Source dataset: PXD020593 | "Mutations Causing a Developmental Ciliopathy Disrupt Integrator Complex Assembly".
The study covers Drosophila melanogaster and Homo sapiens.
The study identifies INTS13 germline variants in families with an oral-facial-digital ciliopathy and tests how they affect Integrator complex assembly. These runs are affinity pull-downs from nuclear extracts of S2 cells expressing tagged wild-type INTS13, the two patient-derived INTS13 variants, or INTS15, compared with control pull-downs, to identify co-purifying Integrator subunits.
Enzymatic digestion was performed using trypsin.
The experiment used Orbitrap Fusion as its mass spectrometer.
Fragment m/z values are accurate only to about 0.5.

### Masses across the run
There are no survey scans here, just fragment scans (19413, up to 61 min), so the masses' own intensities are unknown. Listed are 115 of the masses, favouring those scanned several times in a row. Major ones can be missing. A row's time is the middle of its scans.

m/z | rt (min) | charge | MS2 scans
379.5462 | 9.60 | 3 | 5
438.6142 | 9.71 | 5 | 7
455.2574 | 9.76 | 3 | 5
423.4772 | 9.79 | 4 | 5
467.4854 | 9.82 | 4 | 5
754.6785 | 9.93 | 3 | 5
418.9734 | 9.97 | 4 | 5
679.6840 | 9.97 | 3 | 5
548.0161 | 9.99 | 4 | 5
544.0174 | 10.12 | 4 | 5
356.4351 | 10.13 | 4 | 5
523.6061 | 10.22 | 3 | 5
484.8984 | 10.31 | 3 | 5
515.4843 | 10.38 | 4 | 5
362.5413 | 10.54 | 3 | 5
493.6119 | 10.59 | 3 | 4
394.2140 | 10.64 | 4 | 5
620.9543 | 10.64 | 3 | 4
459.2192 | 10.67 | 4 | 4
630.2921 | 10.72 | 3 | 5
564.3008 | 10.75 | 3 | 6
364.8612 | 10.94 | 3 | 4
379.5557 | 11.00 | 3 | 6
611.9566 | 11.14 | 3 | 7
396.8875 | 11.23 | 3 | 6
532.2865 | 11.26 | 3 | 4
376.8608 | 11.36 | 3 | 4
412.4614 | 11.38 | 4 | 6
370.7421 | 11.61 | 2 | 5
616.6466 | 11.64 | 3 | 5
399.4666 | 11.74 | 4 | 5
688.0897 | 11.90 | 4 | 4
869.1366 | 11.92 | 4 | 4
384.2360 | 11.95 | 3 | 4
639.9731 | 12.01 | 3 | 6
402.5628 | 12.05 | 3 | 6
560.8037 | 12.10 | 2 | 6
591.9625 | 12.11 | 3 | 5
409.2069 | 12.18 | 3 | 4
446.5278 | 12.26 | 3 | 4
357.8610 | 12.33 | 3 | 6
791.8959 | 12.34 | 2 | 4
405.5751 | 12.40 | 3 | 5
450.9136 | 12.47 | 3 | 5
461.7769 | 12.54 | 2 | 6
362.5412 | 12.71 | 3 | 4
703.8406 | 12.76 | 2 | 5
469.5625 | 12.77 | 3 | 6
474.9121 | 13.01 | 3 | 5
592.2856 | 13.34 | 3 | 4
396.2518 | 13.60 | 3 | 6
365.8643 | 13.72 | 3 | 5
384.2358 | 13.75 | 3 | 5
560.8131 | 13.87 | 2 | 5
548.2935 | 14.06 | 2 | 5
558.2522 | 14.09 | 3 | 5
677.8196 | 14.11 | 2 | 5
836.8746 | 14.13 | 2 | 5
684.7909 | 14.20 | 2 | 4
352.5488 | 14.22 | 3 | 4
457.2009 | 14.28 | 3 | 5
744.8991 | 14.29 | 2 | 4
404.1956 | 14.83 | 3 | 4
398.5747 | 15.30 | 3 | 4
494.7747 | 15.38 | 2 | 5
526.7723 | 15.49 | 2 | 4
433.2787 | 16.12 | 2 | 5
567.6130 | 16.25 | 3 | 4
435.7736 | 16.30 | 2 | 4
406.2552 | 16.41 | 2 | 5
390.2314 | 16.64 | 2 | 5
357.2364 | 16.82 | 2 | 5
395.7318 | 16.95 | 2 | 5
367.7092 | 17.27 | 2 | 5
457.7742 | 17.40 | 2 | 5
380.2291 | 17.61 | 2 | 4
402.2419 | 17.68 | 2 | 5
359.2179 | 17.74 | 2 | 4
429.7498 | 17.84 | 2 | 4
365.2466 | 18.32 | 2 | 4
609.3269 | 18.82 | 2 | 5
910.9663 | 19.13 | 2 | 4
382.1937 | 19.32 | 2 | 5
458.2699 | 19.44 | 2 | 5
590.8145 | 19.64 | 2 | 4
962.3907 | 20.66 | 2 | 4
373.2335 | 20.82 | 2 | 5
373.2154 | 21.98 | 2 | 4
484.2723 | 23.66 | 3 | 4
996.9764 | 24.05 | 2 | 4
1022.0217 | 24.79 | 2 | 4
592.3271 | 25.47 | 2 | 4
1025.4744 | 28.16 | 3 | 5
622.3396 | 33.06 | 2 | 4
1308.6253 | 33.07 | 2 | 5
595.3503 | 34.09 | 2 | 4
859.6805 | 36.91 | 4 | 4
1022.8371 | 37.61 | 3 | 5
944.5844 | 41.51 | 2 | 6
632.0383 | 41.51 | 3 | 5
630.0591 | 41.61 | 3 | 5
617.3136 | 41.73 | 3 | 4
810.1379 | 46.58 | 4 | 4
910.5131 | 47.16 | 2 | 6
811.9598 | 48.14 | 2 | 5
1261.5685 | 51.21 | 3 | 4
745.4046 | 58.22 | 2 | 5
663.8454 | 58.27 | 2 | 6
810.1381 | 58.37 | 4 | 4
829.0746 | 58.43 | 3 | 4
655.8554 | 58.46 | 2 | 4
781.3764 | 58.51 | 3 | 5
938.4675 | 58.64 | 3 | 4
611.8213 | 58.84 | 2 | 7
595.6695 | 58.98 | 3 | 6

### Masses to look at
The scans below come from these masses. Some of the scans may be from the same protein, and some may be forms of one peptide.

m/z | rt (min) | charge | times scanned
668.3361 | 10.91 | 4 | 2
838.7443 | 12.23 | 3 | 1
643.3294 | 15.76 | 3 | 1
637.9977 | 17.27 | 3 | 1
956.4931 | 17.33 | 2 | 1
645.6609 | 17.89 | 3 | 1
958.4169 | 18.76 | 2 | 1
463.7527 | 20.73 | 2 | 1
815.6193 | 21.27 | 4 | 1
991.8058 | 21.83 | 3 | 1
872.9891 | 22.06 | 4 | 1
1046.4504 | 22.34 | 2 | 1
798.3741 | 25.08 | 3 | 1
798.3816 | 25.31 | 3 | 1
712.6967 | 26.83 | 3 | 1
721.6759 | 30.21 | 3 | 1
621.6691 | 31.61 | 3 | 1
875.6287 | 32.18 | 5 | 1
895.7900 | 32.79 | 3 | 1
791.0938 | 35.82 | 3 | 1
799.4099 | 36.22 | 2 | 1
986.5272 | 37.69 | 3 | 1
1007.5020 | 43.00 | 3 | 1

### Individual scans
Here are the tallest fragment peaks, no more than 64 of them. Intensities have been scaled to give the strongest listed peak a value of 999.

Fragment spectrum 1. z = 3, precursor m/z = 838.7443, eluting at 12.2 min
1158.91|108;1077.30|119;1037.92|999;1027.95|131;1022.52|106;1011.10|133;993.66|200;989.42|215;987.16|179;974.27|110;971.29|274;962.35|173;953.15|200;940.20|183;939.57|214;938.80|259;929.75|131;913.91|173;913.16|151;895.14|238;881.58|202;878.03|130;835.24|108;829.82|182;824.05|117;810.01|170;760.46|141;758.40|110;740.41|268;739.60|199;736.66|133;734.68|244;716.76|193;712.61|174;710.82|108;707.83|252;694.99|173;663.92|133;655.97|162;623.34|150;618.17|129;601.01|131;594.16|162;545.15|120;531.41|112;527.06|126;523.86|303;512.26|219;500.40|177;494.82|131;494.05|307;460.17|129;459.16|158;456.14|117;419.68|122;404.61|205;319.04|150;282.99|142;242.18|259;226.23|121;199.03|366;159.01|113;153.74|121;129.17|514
Top hit: VVLKPTSN(deam)GSSSSGGDQQQLSHSGR (0.80); alternatively something else (0.20)
From: LD29862p (Q4QQB6), if the peptide is right
Fragment matches:
| m/z | ion |
|---|---|
| 199.03 | b2 |
| 319.04 | y3 |
| 456.14 | y4 |
| 623.34 | b13^2+ |
| 938.80 | y19^2+ |
| 989.42 | y20^2+ |
| 1022.52 | y9-18 |
| 1037.92 | y21^2+ |

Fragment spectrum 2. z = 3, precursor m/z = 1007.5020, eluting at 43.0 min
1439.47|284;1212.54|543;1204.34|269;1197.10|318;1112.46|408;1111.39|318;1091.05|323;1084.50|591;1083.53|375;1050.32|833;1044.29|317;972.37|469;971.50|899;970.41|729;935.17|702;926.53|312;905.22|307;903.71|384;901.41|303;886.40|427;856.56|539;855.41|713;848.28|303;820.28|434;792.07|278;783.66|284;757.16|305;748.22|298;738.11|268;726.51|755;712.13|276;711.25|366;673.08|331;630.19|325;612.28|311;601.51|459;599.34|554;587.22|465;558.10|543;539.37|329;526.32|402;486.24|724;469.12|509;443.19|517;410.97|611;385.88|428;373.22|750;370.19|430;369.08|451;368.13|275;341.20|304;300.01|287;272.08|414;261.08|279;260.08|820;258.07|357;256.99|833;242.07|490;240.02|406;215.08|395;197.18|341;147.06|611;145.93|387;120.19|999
Top hit: ELPGC(cam)QDYVDDFIQQEIDGQALLLLK (0.90)
From: Polyhomeotic-proximal chromatin protein (ph-p, P39769)
Fragment matches:
| m/z | ion |
|---|---|
| 147.06 | y1 |
| 215.08 | a2 |
| 242.07 | y2-18 |
| 260.08 | y2 |
| 300.01 | y5^2+ |
| 373.22 | y3 |
| 486.24 | y4 |
| 599.34 | y5 |
| 855.41 | y8 |
| 905.22 | b15^2+ |
| 970.41 | y9 |
| 1044.29 | b9-18 |
| 1083.53 | y10 |
| 1112.46 | b19^2+ |
| 1212.54 | y11 |
| 1439.47 | b12 |

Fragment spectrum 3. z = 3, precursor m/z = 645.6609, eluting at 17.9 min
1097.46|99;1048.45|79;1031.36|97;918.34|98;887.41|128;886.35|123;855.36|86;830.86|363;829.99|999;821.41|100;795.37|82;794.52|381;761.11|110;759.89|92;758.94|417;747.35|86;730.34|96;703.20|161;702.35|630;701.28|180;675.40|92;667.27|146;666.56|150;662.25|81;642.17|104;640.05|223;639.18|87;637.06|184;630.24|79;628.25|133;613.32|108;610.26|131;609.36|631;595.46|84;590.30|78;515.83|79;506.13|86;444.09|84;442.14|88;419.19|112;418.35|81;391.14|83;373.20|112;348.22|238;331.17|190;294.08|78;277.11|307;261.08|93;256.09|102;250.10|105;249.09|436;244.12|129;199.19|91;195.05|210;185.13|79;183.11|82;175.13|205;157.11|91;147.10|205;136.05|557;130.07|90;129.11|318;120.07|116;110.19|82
Top hit: YLAALADGGGQSIGTNDRR (0.99)
From: FI19420p1 (Dmel\CG1737, Q9VZ00)
Fragment matches:
| m/z | ion |
|---|---|
| 136.05 | immonium Y |
| 157.11 | y1-18 |
| 175.13 | y1 |
| 249.09 | a2 |
| 277.11 | b2 |
| 331.17 | y2 |
| 348.22 | b3 |
| 419.19 | b4 |
| 609.36 | y12^2+ or b13^2+ |
| 667.27 | y13^2+ |
| 702.35 | y14^2+ |
| 747.35 | a8 |
| 758.94 | y15^2+ |
| 794.52 | y16^2+ |
| 829.99 | y17^2+ |
| 886.35 | y18^2+ |
| 918.34 | y8 |

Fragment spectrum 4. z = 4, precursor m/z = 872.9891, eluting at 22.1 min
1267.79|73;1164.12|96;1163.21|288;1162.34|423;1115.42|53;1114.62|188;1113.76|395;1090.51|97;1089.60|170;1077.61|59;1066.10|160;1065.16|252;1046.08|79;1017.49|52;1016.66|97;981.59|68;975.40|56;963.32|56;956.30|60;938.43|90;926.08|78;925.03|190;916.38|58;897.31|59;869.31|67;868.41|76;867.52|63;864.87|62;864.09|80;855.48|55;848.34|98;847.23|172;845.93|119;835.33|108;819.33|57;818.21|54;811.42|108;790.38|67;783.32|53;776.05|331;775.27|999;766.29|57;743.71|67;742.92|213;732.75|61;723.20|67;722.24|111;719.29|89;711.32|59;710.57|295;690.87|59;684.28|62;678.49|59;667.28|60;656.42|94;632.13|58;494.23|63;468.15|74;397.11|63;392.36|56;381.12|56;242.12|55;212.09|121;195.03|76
Top hit: QLTAAAQVATPNPPPPLVASSNPARPQRPTIVTK (0.90)
From: LD31045p (phol, Q9VSZ3)
Fragment matches:
| m/z | ion |
|---|---|
| 242.12 | b2 |
| 397.11 | b4-17 |
| 468.15 | b5-17 |
| 656.42 | a7 |
| 667.28 | b7-17 |
| 684.28 | b7 |
| 710.57 | y20^3+ |
| 742.92 | y21^3+ |
| 775.27 | y22^3+ |
| 938.43 | b10-17 |
| 963.32 | b20^2+ |
| 1016.66 | y19^2+ |
| 1065.16 | y20^2+ |
| 1113.76 | y21^2+ |
| 1162.34 | y22^2+ |
| 1267.79 | y24^2+ |

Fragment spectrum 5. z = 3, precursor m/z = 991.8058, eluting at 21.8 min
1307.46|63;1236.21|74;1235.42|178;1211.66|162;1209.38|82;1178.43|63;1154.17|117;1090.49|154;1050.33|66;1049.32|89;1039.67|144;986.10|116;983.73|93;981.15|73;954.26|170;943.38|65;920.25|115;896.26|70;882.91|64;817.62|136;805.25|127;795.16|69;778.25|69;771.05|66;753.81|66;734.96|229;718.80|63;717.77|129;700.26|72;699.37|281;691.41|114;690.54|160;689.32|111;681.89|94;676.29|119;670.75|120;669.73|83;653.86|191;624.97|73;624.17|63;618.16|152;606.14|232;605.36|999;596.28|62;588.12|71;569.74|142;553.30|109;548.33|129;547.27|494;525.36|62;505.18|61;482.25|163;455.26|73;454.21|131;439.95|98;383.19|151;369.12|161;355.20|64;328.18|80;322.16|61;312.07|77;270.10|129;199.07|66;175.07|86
Top hit: LPTAVANQTAGNAMGAAGAAGEEDEEPKFR (0.99)
From: LD31045p (phol, Q9VSZ3)
Fragment matches:
| m/z | ion |
|---|---|
| 175.07 | y1 |
| 312.07 | b3 |
| 322.16 | y2 |
| 355.20 | a4 |
| 383.19 | b4 |
| 454.21 | a5 |
| 482.25 | b5 |
| 547.27 | y4 |
| 548.33 | y4 13C |
| 553.30 | b6 |
| 569.74 | b12^2+ |
| 605.36 | b13^2+ |
| 618.16 | y10^2+ |
| 653.86 | y11^2+ |
| 669.73 | y20^3+ |
| 670.75 | b14^2+ |
| 676.29 | y5 |
| 689.32 | y12^2+ |
| 699.37 | b15^2+ |
| 717.77 | y13^2+ |
| 734.96 | b16^2+ |
| 778.25 | b8-17 |
| 805.25 | y6 |
| 817.62 | y16^2+ |
| 882.91 | y17^2+ |
| 920.25 | y7 |
| 986.10 | p-18^3+ |
| 1039.67 | y21^2+ |
| 1049.32 | y8 |
| 1050.33 | y8 13C |
| 1090.49 | y22^2+ |
| 1154.17 | y23^2+ |
| 1178.43 | y9 |
| 1235.42 | y10 |

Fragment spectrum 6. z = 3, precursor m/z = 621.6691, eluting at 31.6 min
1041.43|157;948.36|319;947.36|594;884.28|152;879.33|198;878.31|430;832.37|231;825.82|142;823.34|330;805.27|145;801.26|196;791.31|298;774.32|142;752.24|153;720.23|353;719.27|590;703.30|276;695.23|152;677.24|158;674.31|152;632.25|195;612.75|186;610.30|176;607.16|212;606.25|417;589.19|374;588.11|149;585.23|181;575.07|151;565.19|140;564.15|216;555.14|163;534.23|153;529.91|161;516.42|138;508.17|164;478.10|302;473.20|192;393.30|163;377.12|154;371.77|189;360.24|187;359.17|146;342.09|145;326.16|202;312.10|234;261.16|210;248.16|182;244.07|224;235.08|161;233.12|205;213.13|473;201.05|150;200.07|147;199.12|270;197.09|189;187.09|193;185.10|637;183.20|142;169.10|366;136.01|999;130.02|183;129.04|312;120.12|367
Top hit: IVIFSC(cam)PVDIIQTETK (0.99)
From: T-complex protein 1 subunit theta (CCT8, Q7K3J0)
Fragment matches:
| m/z | ion |
|---|---|
| 120.12 | immonium F |
| 129.04 | y1-18 |
| 185.10 | a2 |
| 213.13 | b2 |
| 248.16 | y2 |
| 326.16 | b3 |
| 360.24 | y6^2+ |
| 377.12 | y3 |
| 473.20 | b4 |
| 478.10 | y4 |
| 516.42 | b9^2+ |
| 589.19 | y5-17 |
| 606.25 | y5 |
| 607.16 | y5 13C |
| 719.27 | y6 |
| 825.82 | y14^2+ |
| 832.37 | y7 |
| 947.36 | y8 |
| 948.36 | y8 13C |

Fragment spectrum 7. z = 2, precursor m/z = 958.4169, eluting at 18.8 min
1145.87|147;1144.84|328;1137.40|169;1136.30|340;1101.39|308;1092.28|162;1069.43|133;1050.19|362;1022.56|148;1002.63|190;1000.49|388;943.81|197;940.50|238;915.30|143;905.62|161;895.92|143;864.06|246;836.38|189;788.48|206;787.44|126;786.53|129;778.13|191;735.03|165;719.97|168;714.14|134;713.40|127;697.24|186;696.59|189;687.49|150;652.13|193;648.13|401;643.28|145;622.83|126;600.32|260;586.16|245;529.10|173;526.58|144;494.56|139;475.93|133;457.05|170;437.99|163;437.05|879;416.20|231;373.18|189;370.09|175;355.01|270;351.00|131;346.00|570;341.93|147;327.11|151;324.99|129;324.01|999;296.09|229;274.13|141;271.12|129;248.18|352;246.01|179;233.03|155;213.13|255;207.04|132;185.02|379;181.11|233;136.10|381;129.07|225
Top hit: YC(cam)LVSQDADTDGDVETK (0.99)
From: Kinesin-like protein (pav, Q8SXT9)
Fragment matches:
| m/z | ion |
|---|---|
| 248.18 | y2 |
| 296.09 | a2 |
| 324.01 | b2 |
| 437.05 | b3 |
| 437.99 | b3 13C |
| 475.93 | y4 |
| 648.13 | y6 |
| 864.06 | y8 |
| 1050.19 | y10 |
| 1136.30 | b10-17 |
| 1137.40 | b10-17 13C |

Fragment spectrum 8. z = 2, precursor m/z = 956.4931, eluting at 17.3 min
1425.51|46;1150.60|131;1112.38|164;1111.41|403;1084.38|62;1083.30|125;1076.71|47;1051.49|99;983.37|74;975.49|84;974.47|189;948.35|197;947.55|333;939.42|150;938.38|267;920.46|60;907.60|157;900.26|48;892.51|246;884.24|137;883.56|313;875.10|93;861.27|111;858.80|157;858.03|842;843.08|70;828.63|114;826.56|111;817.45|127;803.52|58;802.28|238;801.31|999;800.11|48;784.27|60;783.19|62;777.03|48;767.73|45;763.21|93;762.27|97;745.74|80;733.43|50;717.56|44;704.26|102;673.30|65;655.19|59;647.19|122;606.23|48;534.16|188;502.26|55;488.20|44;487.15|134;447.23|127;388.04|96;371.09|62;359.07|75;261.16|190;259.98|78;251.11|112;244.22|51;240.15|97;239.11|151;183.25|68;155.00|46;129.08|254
Top hit: KQMVC(cam)DVLHPGLSSVNK (0.99)
From: 40S ribosomal protein S24 (RpS24, Q9W229)
Fragment matches:
| m/z | ion |
|---|---|
| 129.08 | y1-18 |
| 239.11 | b2-18 |
| 261.16 | y2 |
| 371.09 | b3-17 |
| 388.04 | b3 |
| 447.23 | y4 |
| 487.15 | b4 |
| 488.20 | b4 13C |
| 534.16 | y5 |
| 647.19 | b5 or y6 |
| 704.26 | y7 |
| 733.43 | b13^2+ |
| 762.27 | b6 |
| 783.19 | y8-18 |
| 801.31 | y8 |
| 802.28 | y8 13C |
| 826.56 | b15^2+ |
| 828.63 | y15^2+ |
| 861.27 | b7 |
| 883.56 | b16^2+ or y16-18^2+ |
| 892.51 | y16^2+ |
| 920.46 | y9-18 |
| 938.38 | y9 |
| 939.42 | y9 13C |
| 947.55 | p-18^2+ |
| 974.47 | b8 |
| 975.49 | b8 13C |
| 1051.49 | y10 |
| 1111.41 | b9 |
| 1112.38 | b9 13C |
| 1150.60 | y11 |
| 1425.51 | y13 |

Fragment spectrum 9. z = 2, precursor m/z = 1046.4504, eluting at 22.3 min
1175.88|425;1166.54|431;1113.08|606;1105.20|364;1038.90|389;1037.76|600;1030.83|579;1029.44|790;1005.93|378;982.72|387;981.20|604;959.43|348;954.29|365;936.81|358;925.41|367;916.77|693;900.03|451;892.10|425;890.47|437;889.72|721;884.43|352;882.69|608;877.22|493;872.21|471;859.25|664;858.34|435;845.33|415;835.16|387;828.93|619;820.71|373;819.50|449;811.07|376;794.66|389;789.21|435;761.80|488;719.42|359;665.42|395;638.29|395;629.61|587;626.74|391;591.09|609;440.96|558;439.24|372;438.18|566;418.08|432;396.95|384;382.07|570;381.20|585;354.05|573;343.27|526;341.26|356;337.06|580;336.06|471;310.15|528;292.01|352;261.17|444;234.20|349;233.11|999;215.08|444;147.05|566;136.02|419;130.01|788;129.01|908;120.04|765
Top hit: FIDDDSFDAQHYEQAYK (0.90)
From: Transcription initiation factor TFIID subunit 5 (Taf5, P49846)
Fragment matches:
| m/z | ion |
|---|---|
| 136.02 | immonium Y |
| 147.05 | y1 |
| 233.11 | a2 |
| 261.17 | b2 |
| 310.15 | y2 |
| 381.20 | y3 |
| 626.74 | y10^2+ |
| 638.29 | y5 |
| 1037.76 | p-18^2+ |

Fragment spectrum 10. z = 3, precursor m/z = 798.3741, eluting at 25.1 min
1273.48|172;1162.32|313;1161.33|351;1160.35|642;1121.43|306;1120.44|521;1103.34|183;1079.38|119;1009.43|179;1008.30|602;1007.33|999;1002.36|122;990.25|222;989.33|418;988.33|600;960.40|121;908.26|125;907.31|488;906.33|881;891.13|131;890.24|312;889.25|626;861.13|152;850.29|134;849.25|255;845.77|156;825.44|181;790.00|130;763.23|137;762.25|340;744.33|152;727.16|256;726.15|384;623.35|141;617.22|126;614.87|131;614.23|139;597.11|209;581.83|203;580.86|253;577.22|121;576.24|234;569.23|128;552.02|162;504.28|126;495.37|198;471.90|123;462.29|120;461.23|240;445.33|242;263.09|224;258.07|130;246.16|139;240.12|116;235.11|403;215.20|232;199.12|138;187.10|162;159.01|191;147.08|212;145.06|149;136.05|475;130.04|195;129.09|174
Top hit: C(cam)VEHAEYVN(deam)GILTGSWDNTVK (0.90)
From: Mitotic checkpoint control protein (Bub3, O76523)
Fragment matches:
| m/z | ion |
|---|---|
| 129.09 | y1-18 |
| 136.05 | immonium Y |
| 147.08 | y1 |
| 159.01 | immonium W |
| 246.16 | y2 |
| 445.33 | b7^2+ |
| 461.23 | y4 |
| 504.28 | y9^2+ |
| 576.24 | y5 |
| 580.86 | b10^2+ |
| 597.11 | b5 |
| 617.22 | y11^2+ |
| 726.15 | b6 |
| 762.25 | y6 |
| 763.23 | y6 13C |
| 825.44 | y15-18^2+ |
| 849.25 | y7 |
| 850.29 | y7 13C |
| 889.25 | b7 |
| 890.24 | b7 13C |
| 906.33 | y8 |
| 907.31 | y8 13C |
| 988.33 | b8 |
| 989.33 | b8 13C |
| 1007.33 | y9 |
| 1008.30 | y9 13C |
| 1103.34 | b9 |
| 1120.44 | y10 |
| 1121.43 | y10 13C |
| 1160.35 | b10 |
| 1161.33 | b10 13C |
| 1273.48 | b11 |

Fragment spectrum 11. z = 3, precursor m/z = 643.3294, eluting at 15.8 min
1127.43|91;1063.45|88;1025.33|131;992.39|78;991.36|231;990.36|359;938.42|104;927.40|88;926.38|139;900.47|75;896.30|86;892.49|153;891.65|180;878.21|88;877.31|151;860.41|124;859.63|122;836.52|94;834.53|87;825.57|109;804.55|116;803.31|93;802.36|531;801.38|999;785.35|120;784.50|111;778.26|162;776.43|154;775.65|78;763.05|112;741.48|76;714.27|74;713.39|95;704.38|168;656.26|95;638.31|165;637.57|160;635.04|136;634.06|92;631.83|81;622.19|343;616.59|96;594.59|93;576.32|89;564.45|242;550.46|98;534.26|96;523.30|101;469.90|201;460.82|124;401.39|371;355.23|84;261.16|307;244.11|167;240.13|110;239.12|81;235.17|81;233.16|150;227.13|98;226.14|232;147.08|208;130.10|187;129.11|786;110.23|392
Compared with scan 8, this peptide measures about 15.99 Da heavier. Shared peaks include that scan's y2, y5, y7, y8 and y9. Shifted by that mass, divided by the ion's charge: that scan's b6 to 778.26, b7 to 877.31, b8 to 990.36, b9 to 1127.43, b13^2+ to 741.48.
Top hit: KQM(ox)VC(cam)DVLHPGLSSVNK (0.99)
From: 40S ribosomal protein S24 (RpS24, Q9W229)
Fragment matches:
| m/z | ion |
|---|---|
| 110.23 | immonium H |
| 129.11 | b2^2+ or y1-18 |
| 147.08 | y1 |
| 239.12 | b2-18 |
| 240.13 | b2-17 |
| 244.11 | y2-17 |
| 261.16 | y2 |
| 401.39 | y8^2+ |
| 460.82 | y9-18^2+ |
| 469.90 | y9^2+ |
| 534.26 | y5 |
| 564.45 | b9^2+ |
| 576.32 | y11^2+ |
| 637.57 | p-18^3+ |
| 704.38 | y7 |
| 713.39 | y13^2+ |
| 741.48 | b13^2+ |
| 763.05 | y14^2+ |
| 775.65 | b14-18^2+ |
| 778.26 | b6 |
| 785.35 | b14^2+ |
| 801.38 | y8 |
| 802.36 | y8 13C |
| 825.57 | b15-18^2+ |
| 834.53 | b15^2+ |
| 836.52 | y15^2+ |
| 877.31 | b7 |
| 878.21 | b7 13C |
| 891.65 | b16^2+ or y16-18^2+ |
| 900.47 | y16^2+ |
| 938.42 | y9 |
| 990.36 | b8 |
| 991.36 | b8 13C |
| 1127.43 | b9 |

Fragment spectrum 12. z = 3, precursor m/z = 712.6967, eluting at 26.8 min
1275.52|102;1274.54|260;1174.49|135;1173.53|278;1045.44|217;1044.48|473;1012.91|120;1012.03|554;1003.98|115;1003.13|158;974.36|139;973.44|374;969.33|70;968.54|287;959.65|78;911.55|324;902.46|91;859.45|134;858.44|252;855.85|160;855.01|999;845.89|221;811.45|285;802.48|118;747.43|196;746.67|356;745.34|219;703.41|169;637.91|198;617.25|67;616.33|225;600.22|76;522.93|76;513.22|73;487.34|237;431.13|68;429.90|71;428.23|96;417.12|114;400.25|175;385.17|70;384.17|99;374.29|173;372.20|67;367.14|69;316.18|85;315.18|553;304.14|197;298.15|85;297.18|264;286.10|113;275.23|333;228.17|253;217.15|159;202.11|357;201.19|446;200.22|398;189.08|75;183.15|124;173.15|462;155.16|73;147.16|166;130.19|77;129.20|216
Top hit: ISNLSESMTEADLEELVKK (0.99)
From: Eukaryotic translation initiation factor 3 subunit G-1 (eIF3g1, Q9W4X7)
Fragment matches:
| m/z | ion |
|---|---|
| 147.16 | y1 |
| 173.15 | a2 |
| 201.19 | b2 |
| 275.23 | y2 |
| 315.18 | b3 |
| 374.29 | y3 |
| 428.23 | b4 |
| 429.90 | y7^2+ |
| 487.34 | y4 or y8^2+ |
| 522.93 | y9^2+ |
| 616.33 | y5 |
| 617.25 | y5 13C |
| 637.91 | y11^2+ |
| 703.41 | y12^2+ |
| 745.34 | y6 |
| 746.67 | y13^2+ |
| 802.48 | y14-18^2+ |
| 811.45 | y14^2+ |
| 845.89 | y15-18^2+ |
| 855.01 | y15^2+ |
| 858.44 | y7 |
| 859.45 | y7 13C |
| 902.46 | y16-18^2+ |
| 911.55 | y16^2+ |
| 959.65 | y17-18^2+ |
| 968.54 | y17^2+ |
| 973.44 | y8 |
| 974.36 | y8 13C |
| 1003.13 | y18-18^2+ |
| 1012.03 | y18^2+ |
| 1044.48 | y9 |
| 1045.44 | y9 13C |
| 1173.53 | y10 |
| 1174.49 | y10 13C |
| 1274.54 | y11 |
| 1275.52 | y11 13C |

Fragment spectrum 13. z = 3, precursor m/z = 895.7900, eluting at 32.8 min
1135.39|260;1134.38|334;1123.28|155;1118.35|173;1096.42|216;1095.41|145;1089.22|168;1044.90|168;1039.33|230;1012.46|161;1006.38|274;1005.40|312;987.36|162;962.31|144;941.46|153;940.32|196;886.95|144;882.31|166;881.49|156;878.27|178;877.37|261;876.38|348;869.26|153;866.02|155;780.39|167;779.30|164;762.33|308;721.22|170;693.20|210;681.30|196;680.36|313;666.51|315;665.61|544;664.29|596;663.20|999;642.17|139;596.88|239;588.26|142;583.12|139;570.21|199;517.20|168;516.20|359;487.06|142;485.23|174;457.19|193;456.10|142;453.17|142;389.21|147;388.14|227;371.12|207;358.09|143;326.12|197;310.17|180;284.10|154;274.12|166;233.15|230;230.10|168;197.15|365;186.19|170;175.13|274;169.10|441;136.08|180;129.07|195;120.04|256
Top hit: IFPVLGGANAVSNDPVEENVFQNVR (0.99)
From: Anaphase-promoting complex subunit 2 (mr, Q9W1E5)
Fragment matches:
| m/z | ion |
|---|---|
| 120.04 | immonium F |
| 175.13 | y1 |
| 233.15 | a2 |
| 274.12 | y2 |
| 358.09 | b3 |
| 371.12 | y3-17 |
| 388.14 | y3 |
| 457.19 | b4 |
| 516.20 | y4 |
| 517.20 | y4 13C |
| 570.21 | b5 |
| 663.20 | y5 |
| 762.33 | y6 |
| 780.39 | y13^2+ |
| 869.26 | b9 |
| 876.38 | y7 |
| 940.32 | b10 |
| 962.31 | b19^2+ |
| 987.36 | y8-18 |
| 1005.40 | y8 |
| 1012.46 | b20^2+ |
| 1134.38 | y9 |
| 1135.39 | y9 13C |

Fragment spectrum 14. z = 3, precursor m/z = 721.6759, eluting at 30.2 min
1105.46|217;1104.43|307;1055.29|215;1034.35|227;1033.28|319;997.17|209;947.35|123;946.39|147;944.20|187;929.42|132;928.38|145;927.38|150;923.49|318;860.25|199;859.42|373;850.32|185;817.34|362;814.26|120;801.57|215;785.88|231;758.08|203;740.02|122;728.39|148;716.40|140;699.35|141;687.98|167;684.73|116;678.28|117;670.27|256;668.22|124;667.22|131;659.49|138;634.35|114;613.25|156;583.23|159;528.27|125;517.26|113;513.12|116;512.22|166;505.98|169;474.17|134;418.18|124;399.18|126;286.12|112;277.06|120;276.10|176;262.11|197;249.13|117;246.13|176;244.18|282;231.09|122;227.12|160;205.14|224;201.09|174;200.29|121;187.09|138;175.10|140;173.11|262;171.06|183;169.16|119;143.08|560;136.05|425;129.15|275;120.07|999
Top hit: GIFGAFDSTYASEFSALHSR (0.99)
From: LD24381p1 (CG9684-RA, N0A2N3)
Fragment matches:
| m/z | ion |
|---|---|
| 120.07 | immonium F |
| 136.05 | immonium Y |
| 143.08 | a2 |
| 171.06 | b2 |
| 175.10 | y1 |
| 262.11 | y2 |
| 399.18 | y3 |
| 418.18 | a5 |
| 512.22 | y4 |
| 517.26 | y9^2+ |
| 583.23 | y5 |
| 634.35 | y11^2+ |
| 670.27 | y6 |
| 684.73 | y12^2+ |
| 728.39 | y13^2+ |
| 785.88 | y14^2+ |
| 817.34 | y7 |
| 859.42 | y15^2+ |
| 923.49 | y17^2+ |
| 946.39 | y8 |
| 997.17 | y18^2+ |
| 1033.28 | y9 |
| 1034.35 | y9 13C |
| 1104.43 | y10 |
| 1105.46 | y10 13C |

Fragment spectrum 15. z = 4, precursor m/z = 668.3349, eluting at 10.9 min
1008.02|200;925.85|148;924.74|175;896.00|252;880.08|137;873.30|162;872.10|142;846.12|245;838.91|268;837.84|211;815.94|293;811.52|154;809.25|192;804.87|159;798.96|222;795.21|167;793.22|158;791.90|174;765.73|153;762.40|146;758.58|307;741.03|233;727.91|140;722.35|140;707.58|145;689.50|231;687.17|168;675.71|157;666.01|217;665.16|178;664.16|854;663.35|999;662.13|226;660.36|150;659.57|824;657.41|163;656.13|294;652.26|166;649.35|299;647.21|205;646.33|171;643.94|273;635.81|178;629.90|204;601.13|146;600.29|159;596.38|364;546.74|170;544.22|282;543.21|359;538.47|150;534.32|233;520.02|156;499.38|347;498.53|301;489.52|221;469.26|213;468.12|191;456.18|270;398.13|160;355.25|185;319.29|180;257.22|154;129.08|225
Top hit: RVVLKPTSN(deam)GSSSSGGDQQQLSHSGR (0.90)
From: LD29862p (Q4QQB6)
Fragment matches:
| m/z | ion |
|---|---|
| 129.08 | a1 or b2^2+ |
| 319.29 | y3 |
| 355.25 | b3 |
| 456.18 | y4 |
| 468.12 | b4 or b14^3+ |
| 498.53 | b9^2+ |
| 543.21 | y5 |
| 596.38 | b5 |
| 656.13 | y6 |
| 722.35 | y14^2+ |
| 758.58 | b16^2+ |
| 765.73 | y15^2+ |
| 809.25 | y16^2+ |
| 815.94 | b17^2+ |
| 837.84 | y17^2+ |
| 838.91 | y25^3+ |
| 880.08 | b18^2+ |
| 1008.02 | b20^2+ |

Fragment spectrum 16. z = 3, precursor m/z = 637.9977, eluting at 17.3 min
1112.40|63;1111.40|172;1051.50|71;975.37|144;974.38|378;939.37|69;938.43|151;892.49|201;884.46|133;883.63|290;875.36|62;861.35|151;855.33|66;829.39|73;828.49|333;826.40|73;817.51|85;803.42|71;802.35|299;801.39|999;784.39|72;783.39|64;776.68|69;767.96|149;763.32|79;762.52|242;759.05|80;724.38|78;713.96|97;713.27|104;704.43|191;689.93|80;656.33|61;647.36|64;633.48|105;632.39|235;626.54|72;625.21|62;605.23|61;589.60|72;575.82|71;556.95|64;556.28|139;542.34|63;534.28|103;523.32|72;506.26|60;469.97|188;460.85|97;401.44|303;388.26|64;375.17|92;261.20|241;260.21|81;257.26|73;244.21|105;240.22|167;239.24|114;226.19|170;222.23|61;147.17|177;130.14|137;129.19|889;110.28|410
The same neutral mass as scan 8, in a different charge state and at about the same time. The peaks in common include scan 8's y2, y5, y7, y8, y9, y10, y15^2+ and y16^2+.
Top hit: KQMVC(cam)DVLHPGLSSVNK (0.99)
From: 40S ribosomal protein S24 (RpS24, Q9W229)
Fragment matches:
| m/z | ion |
|---|---|
| 110.28 | immonium H |
| 129.19 | b2^2+ or y1-18 |
| 147.17 | y1 |
| 239.24 | b2-18 |
| 240.22 | b2-17 |
| 244.21 | b4^2+ or y2-17 |
| 257.26 | b2 |
| 261.20 | y2 |
| 388.26 | b3 |
| 401.44 | y8^2+ |
| 469.97 | y9^2+ |
| 534.28 | y5 |
| 556.28 | b9^2+ |
| 575.82 | y11^2+ |
| 689.93 | b12^2+ |
| 704.43 | y7 |
| 713.27 | y13^2+ |
| 724.38 | b13-18^2+ |
| 762.52 | b6 or y14^2+ |
| 767.96 | b14-18^2+ |
| 783.39 | y8-18 |
| 784.39 | y8-17 |
| 801.39 | y8 |
| 802.35 | y8 13C |
| 817.51 | b15-18^2+ |
| 826.40 | b15^2+ |
| 828.49 | y15^2+ |
| 861.35 | b7 |
| 883.63 | b16^2+ or y16-18^2+ |
| 892.49 | y16^2+ |
| 938.43 | y9 |
| 939.37 | y9 13C |
| 974.38 | b8 |
| 975.37 | b8 13C |
| 1051.50 | y10 |
| 1111.40 | b9 |
| 1112.40 | b9 13C |

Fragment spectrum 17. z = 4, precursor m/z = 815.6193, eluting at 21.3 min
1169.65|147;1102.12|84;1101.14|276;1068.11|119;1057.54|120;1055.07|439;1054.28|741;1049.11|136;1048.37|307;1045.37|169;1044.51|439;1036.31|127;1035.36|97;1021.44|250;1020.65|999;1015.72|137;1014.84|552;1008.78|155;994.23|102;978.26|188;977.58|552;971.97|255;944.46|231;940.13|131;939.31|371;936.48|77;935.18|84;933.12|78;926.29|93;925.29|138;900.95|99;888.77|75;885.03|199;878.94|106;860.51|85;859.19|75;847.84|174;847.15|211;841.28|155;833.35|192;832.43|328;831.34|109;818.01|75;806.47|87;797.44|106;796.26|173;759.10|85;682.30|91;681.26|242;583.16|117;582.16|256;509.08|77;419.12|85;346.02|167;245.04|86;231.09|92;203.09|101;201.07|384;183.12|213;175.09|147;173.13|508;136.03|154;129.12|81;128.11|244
Top hit: VTEDYISNHITVSHHQDENDEDVYLMR (0.99)
From: Transcription initiation factor TFIID subunit 5 (Taf5, P49846)
Fragment matches:
| m/z | ion |
|---|---|
| 136.03 | immonium Y |
| 173.13 | a2 |
| 175.09 | y1 |
| 201.07 | b2 |
| 419.12 | y3 |
| 582.16 | y4 |
| 583.16 | y4 13C |
| 681.26 | y5 |
| 682.30 | y5 13C |
| 796.26 | y6 |
| 797.44 | y6 13C |
| 818.01 | y20^3+ |
| 832.43 | y13^2+ |
| 847.15 | y21^3+ |
| 860.51 | b22^3+ |
| 900.95 | y14^2+ |
| 925.29 | y7 |
| 926.29 | y7 13C |
| 933.12 | y23-18^3+ |
| 939.31 | y23^3+ |
| 944.46 | y15^2+ |
| 977.58 | y24^3+ |
| 994.23 | y16^2+ |
| 1020.65 | y25^3+ |
| 1044.51 | y17^2+ |
| 1054.28 | y26^3+ |
| 1101.14 | y18^2+ |
| 1169.65 | y19^2+ |

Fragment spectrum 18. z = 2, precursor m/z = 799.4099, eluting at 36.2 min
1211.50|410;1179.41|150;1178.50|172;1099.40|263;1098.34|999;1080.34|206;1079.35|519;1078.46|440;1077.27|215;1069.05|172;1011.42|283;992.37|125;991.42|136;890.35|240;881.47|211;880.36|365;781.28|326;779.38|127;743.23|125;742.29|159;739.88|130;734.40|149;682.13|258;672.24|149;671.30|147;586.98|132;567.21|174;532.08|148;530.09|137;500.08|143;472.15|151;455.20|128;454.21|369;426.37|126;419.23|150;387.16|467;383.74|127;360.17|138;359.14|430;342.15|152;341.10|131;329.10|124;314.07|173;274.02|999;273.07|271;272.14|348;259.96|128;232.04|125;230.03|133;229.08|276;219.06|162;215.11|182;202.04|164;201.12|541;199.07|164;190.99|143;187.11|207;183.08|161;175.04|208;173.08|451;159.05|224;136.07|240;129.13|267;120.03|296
Top hit: SADIISMVVDIYGSK (0.99)
From: Anaphase-promoting complex subunit 2 (mr, Q9W1E5)
Fragment matches:
| m/z | ion |
|---|---|
| 136.07 | immonium Y |
| 159.05 | b2 |
| 274.02 | b3 |
| 359.14 | a4 |
| 387.16 | b4 |
| 454.21 | y4 |
| 455.20 | y4 13C |
| 472.15 | a5 |
| 500.08 | b5 |
| 567.21 | y5 |
| 586.98 | b6 |
| 682.13 | y6 |
| 781.28 | y7 |
| 880.36 | y8 |
| 881.47 | y8 13C |
| 1011.42 | y9 |
| 1098.34 | y10 |
| 1099.40 | y10 13C |
| 1211.50 | y11 |

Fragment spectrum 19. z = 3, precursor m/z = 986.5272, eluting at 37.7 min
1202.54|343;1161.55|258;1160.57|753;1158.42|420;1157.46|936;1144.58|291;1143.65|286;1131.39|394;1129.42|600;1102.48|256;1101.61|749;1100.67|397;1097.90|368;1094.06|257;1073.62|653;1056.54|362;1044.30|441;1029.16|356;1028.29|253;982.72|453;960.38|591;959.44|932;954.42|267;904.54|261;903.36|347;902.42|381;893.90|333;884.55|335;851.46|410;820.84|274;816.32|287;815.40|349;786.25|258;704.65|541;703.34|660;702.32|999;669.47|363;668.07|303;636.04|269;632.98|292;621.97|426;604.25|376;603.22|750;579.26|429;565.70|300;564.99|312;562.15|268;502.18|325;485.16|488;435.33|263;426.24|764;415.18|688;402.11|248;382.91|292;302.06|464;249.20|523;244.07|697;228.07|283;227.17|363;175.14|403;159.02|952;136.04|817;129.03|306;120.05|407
Top hit: YLASGSVDHNIIIWDLSNGSLVTTLLR (0.99)
From: Transcription initiation factor TFIID subunit 5 (Taf5, P49846)
Fragment matches:
| m/z | ion |
|---|---|
| 136.04 | immonium Y |
| 159.02 | immonium W |
| 175.14 | y1 |
| 249.20 | a2 |
| 435.33 | b4 |
| 502.18 | y4 |
| 579.26 | b6 or b11^2+ |
| 603.22 | y5 |
| 604.25 | y5 13C |
| 636.04 | b12^2+ |
| 702.32 | y6 |
| 815.40 | y7 |
| 902.42 | y8 |
| 959.44 | y9 |
| 960.38 | y9 13C |
| 1028.29 | b19^2+ |
| 1044.30 | b10 |
| 1073.62 | y10 |
| 1143.65 | y11-17 |
| 1157.46 | b11 |
| 1158.42 | b11 13C |
| 1160.57 | y11 |
| 1161.55 | y11 13C |

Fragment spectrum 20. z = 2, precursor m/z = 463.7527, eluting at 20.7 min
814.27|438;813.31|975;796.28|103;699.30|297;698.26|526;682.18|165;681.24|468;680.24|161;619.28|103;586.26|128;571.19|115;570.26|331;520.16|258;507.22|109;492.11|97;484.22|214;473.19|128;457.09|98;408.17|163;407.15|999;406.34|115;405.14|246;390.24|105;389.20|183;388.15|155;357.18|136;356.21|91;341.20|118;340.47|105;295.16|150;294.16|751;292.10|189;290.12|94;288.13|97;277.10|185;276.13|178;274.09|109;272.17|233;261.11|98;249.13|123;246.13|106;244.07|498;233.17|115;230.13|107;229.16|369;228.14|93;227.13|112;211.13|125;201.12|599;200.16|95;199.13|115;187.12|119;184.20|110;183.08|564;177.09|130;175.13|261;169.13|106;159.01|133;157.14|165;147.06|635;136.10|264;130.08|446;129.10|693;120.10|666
Top hit: LDQYLFK (0.90)
Fragment matches:
| m/z | ion |
|---|---|
| 120.10 | immonium F |
| 129.10 | y1-18 |
| 136.10 | immonium Y |
| 147.06 | y1 |
| 201.12 | a2 |
| 211.13 | b2-18 |
| 229.16 | b2 |
| 276.13 | y2-18 |
| 277.10 | y2-17 |
| 294.16 | y2 |
| 357.18 | b3 |
| 389.20 | y3-18 |
| 407.15 | y3 or y6^2+ |
| 520.16 | b4 |
| 570.26 | y4 |
| 571.19 | y4 13C |
| 698.26 | y5 |
| 699.30 | y5 13C |
| 796.28 | y6-17 |
| 813.31 | y6 |
| 814.27 | y6 13C |

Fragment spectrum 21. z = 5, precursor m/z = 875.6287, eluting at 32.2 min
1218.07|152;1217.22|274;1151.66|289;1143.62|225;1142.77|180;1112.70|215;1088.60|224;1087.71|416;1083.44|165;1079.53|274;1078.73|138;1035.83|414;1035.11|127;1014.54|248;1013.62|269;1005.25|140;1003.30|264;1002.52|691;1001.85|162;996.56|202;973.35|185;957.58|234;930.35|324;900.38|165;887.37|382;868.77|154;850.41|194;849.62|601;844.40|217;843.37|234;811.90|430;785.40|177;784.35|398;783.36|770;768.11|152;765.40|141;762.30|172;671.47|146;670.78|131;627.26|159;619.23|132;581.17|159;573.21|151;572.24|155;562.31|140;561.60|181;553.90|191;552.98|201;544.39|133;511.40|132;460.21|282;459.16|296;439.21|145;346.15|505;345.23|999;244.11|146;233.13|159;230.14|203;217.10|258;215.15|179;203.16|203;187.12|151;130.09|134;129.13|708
Top hit: NDKPGPNSQTTMVSEEIIMQFLNSKEDEKANDPLLDPTK (0.99)
From: Eukaryotic translation initiation factor 3 subunit G-1 (eIF3g1, Q9W4X7)
Fragment matches:
| m/z | ion |
|---|---|
| 129.13 | y1-18 |
| 230.14 | b2 or y2-18 |
| 345.23 | y3 |
| 765.40 | y7-18 |
| 783.36 | y7 |
| 784.35 | y7 13C |
| 811.90 | y21^3+ |
| 849.62 | y22^3+ |
| 887.37 | y23^3+ |
| 930.35 | y24^3+ |
| 957.58 | y17^2+ |
| 973.35 | y25^3+ |
| 1002.52 | y26^3+ |
| 1083.44 | y10 |
| 1087.71 | y19^2+ |
| 1151.66 | y20^2+ |
| 1217.22 | y21^2+ |

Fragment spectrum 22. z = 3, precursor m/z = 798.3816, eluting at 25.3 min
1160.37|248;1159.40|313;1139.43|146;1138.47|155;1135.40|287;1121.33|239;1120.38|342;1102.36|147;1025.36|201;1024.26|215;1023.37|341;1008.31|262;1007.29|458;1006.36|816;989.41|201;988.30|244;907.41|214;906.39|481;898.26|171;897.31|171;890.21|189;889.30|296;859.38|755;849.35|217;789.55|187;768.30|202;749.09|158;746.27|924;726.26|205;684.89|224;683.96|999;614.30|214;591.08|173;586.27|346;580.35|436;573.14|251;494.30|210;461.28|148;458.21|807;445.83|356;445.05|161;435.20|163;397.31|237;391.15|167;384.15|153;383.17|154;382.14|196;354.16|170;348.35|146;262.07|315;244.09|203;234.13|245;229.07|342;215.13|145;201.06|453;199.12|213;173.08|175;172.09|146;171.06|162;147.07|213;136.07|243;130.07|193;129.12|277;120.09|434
Top hit: C(cam)VEHAEYVNGILTGSWDNTVK as its M+1 isotope (0.98)
From: Mitotic checkpoint control protein (Bub3, O76523)
Fragment matches:
| m/z | ion |
|---|---|
| 136.07 | immonium Y |
| 147.07 | y1 |
| 229.07 | y2-17 |
| 445.05 | b7^2+ |
| 461.28 | y4 |
| 580.35 | b10^2+ |
| 726.26 | b6 |
| 849.35 | y7 |
| 889.30 | b7 |
| 890.21 | b7 13C |
| 906.39 | y8 |
| 907.41 | y8 13C |
| 988.30 | b8 |
| 1023.37 | b18^2+ |
| 1102.36 | b9 |
| 1120.38 | y10 |
| 1121.33 | y10 13C |
| 1159.40 | b10 |
| 1160.37 | b10 13C |

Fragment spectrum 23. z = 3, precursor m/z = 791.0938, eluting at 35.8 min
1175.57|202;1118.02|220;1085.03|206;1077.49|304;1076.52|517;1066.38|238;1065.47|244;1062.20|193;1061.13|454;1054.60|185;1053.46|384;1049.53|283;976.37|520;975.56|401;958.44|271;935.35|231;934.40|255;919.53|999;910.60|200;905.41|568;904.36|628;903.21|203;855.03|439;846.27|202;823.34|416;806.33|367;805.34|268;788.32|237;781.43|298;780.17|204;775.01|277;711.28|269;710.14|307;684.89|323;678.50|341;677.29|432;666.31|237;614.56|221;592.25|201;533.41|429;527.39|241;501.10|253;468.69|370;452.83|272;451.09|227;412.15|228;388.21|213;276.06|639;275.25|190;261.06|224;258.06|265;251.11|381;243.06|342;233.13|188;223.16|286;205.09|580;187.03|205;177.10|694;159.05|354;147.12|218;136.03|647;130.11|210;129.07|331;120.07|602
Top hit: HLDSTGVILEMVTAPIKDYLR (0.99)
From: Anaphase-promoting complex subunit 2 (mr, Q9W1E5)
Fragment matches:
| m/z | ion |
|---|---|
| 136.03 | immonium Y |
| 223.16 | a2 |
| 233.13 | b2-18 |
| 251.11 | b2 |
| 412.15 | b8^2+ |
| 451.09 | y3 |
| 452.83 | y7^2+ |
| 468.69 | b9^2+ |
| 533.41 | b10^2+ |
| 710.14 | b7 |
| 775.01 | y13^2+ |
| 805.34 | b8-18 |
| 823.34 | b8 |
| 904.36 | y7 |
| 958.44 | y8-17 |
| 975.56 | y8 |
| 1061.13 | y19^2+ |
| 1065.47 | b10 |
| 1076.52 | y9 |
| 1077.49 | y9 13C |
| 1118.02 | y20^2+ |
| 1175.57 | y10 |

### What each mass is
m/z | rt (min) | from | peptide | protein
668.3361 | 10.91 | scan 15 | RVVLKPTSN(deam)GSSSSGGDQQQLSHSGR | LD29862p (Q4QQB6)
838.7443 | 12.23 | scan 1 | VVLKPTSN(deam)GSSSSGGDQQQLSHSGR (uncertain) | LD29862p (Q4QQB6), if the peptide is right
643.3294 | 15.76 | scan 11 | KQM(ox)VC(cam)DVLHPGLSSVNK | RpS24
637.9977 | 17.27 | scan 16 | KQMVC(cam)DVLHPGLSSVNK | RpS24
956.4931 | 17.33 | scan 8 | KQMVC(cam)DVLHPGLSSVNK | RpS24
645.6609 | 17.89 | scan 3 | YLAALADGGGQSIGTNDRR | FI19420p1 (Q9VZ00)
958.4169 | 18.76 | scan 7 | YC(cam)LVSQDADTDGDVETK | pav
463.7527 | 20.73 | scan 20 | LDQYLFK | -
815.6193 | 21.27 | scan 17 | VTEDYISNHITVSHHQDENDEDVYLMR | Taf5
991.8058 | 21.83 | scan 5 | LPTAVANQTAGNAMGAAGAAGEEDEEPKFR | phol
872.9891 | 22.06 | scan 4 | QLTAAAQVATPNPPPPLVASSNPARPQRPTIVTK | phol
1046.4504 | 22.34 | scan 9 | FIDDDSFDAQHYEQAYK | Taf5
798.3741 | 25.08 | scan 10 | C(cam)VEHAEYVN(deam)GILTGSWDNTVK | Bub3
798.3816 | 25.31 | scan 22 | C(cam)VEHAEYVNGILTGSWDNTVK as its M+1 isotope | Bub3
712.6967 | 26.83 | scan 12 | ISNLSESMTEADLEELVKK | eIF3g1
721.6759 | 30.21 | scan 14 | GIFGAFDSTYASEFSALHSR | LD24381p1 (N0A2N3)
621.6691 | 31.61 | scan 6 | IVIFSC(cam)PVDIIQTETK | CCT8
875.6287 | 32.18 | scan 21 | NDKPGPNSQTTMVSEEIIMQFLNSKEDEKANDPLLDPTK | eIF3g1
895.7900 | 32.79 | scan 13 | IFPVLGGANAVSNDPVEENVFQNVR | Anaphase-promoting complex subunit 2 (Q9W1E5)
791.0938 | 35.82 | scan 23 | HLDSTGVILEMVTAPIKDYLR | Anaphase-promoting complex subunit 2 (Q9W1E5)
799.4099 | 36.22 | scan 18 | SADIISMVVDIYGSK | Anaphase-promoting complex subunit 2 (Q9W1E5)
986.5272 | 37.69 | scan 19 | YLASGSVDHNIIIWDLSNGSLVTTLLR | Taf5
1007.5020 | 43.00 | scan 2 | ELPGC(cam)QDYVDDFIQQEIDGQALLLLK | ph-p

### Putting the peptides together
- Scans 4 and 5: 2 peptides of LD31045p (phol, Q9VSZ3). These scans cover residues 440-503 of its 669 residues.
- Scans 9, 17 and 19: 3 peptides of Transcription initiation factor TFIID subunit 5 (Taf5, P49846). These scans cover residues 105-121, 590-616 and 650-676 of its 704 residues.
- Scans 12 and 21: 2 peptides of Eukaryotic translation initiation factor 3 subunit G-1 (eIF3g1, Q9W4X7). These scans cover residues 79-117 and 192-210 of its 269 residues.
- Scans 13, 18 and 23: 3 peptides of Anaphase-promoting complex subunit 2 (mr, Q9W1E5). These scans cover residues 14-38, 393-413 and 483-497 of its 802 residues.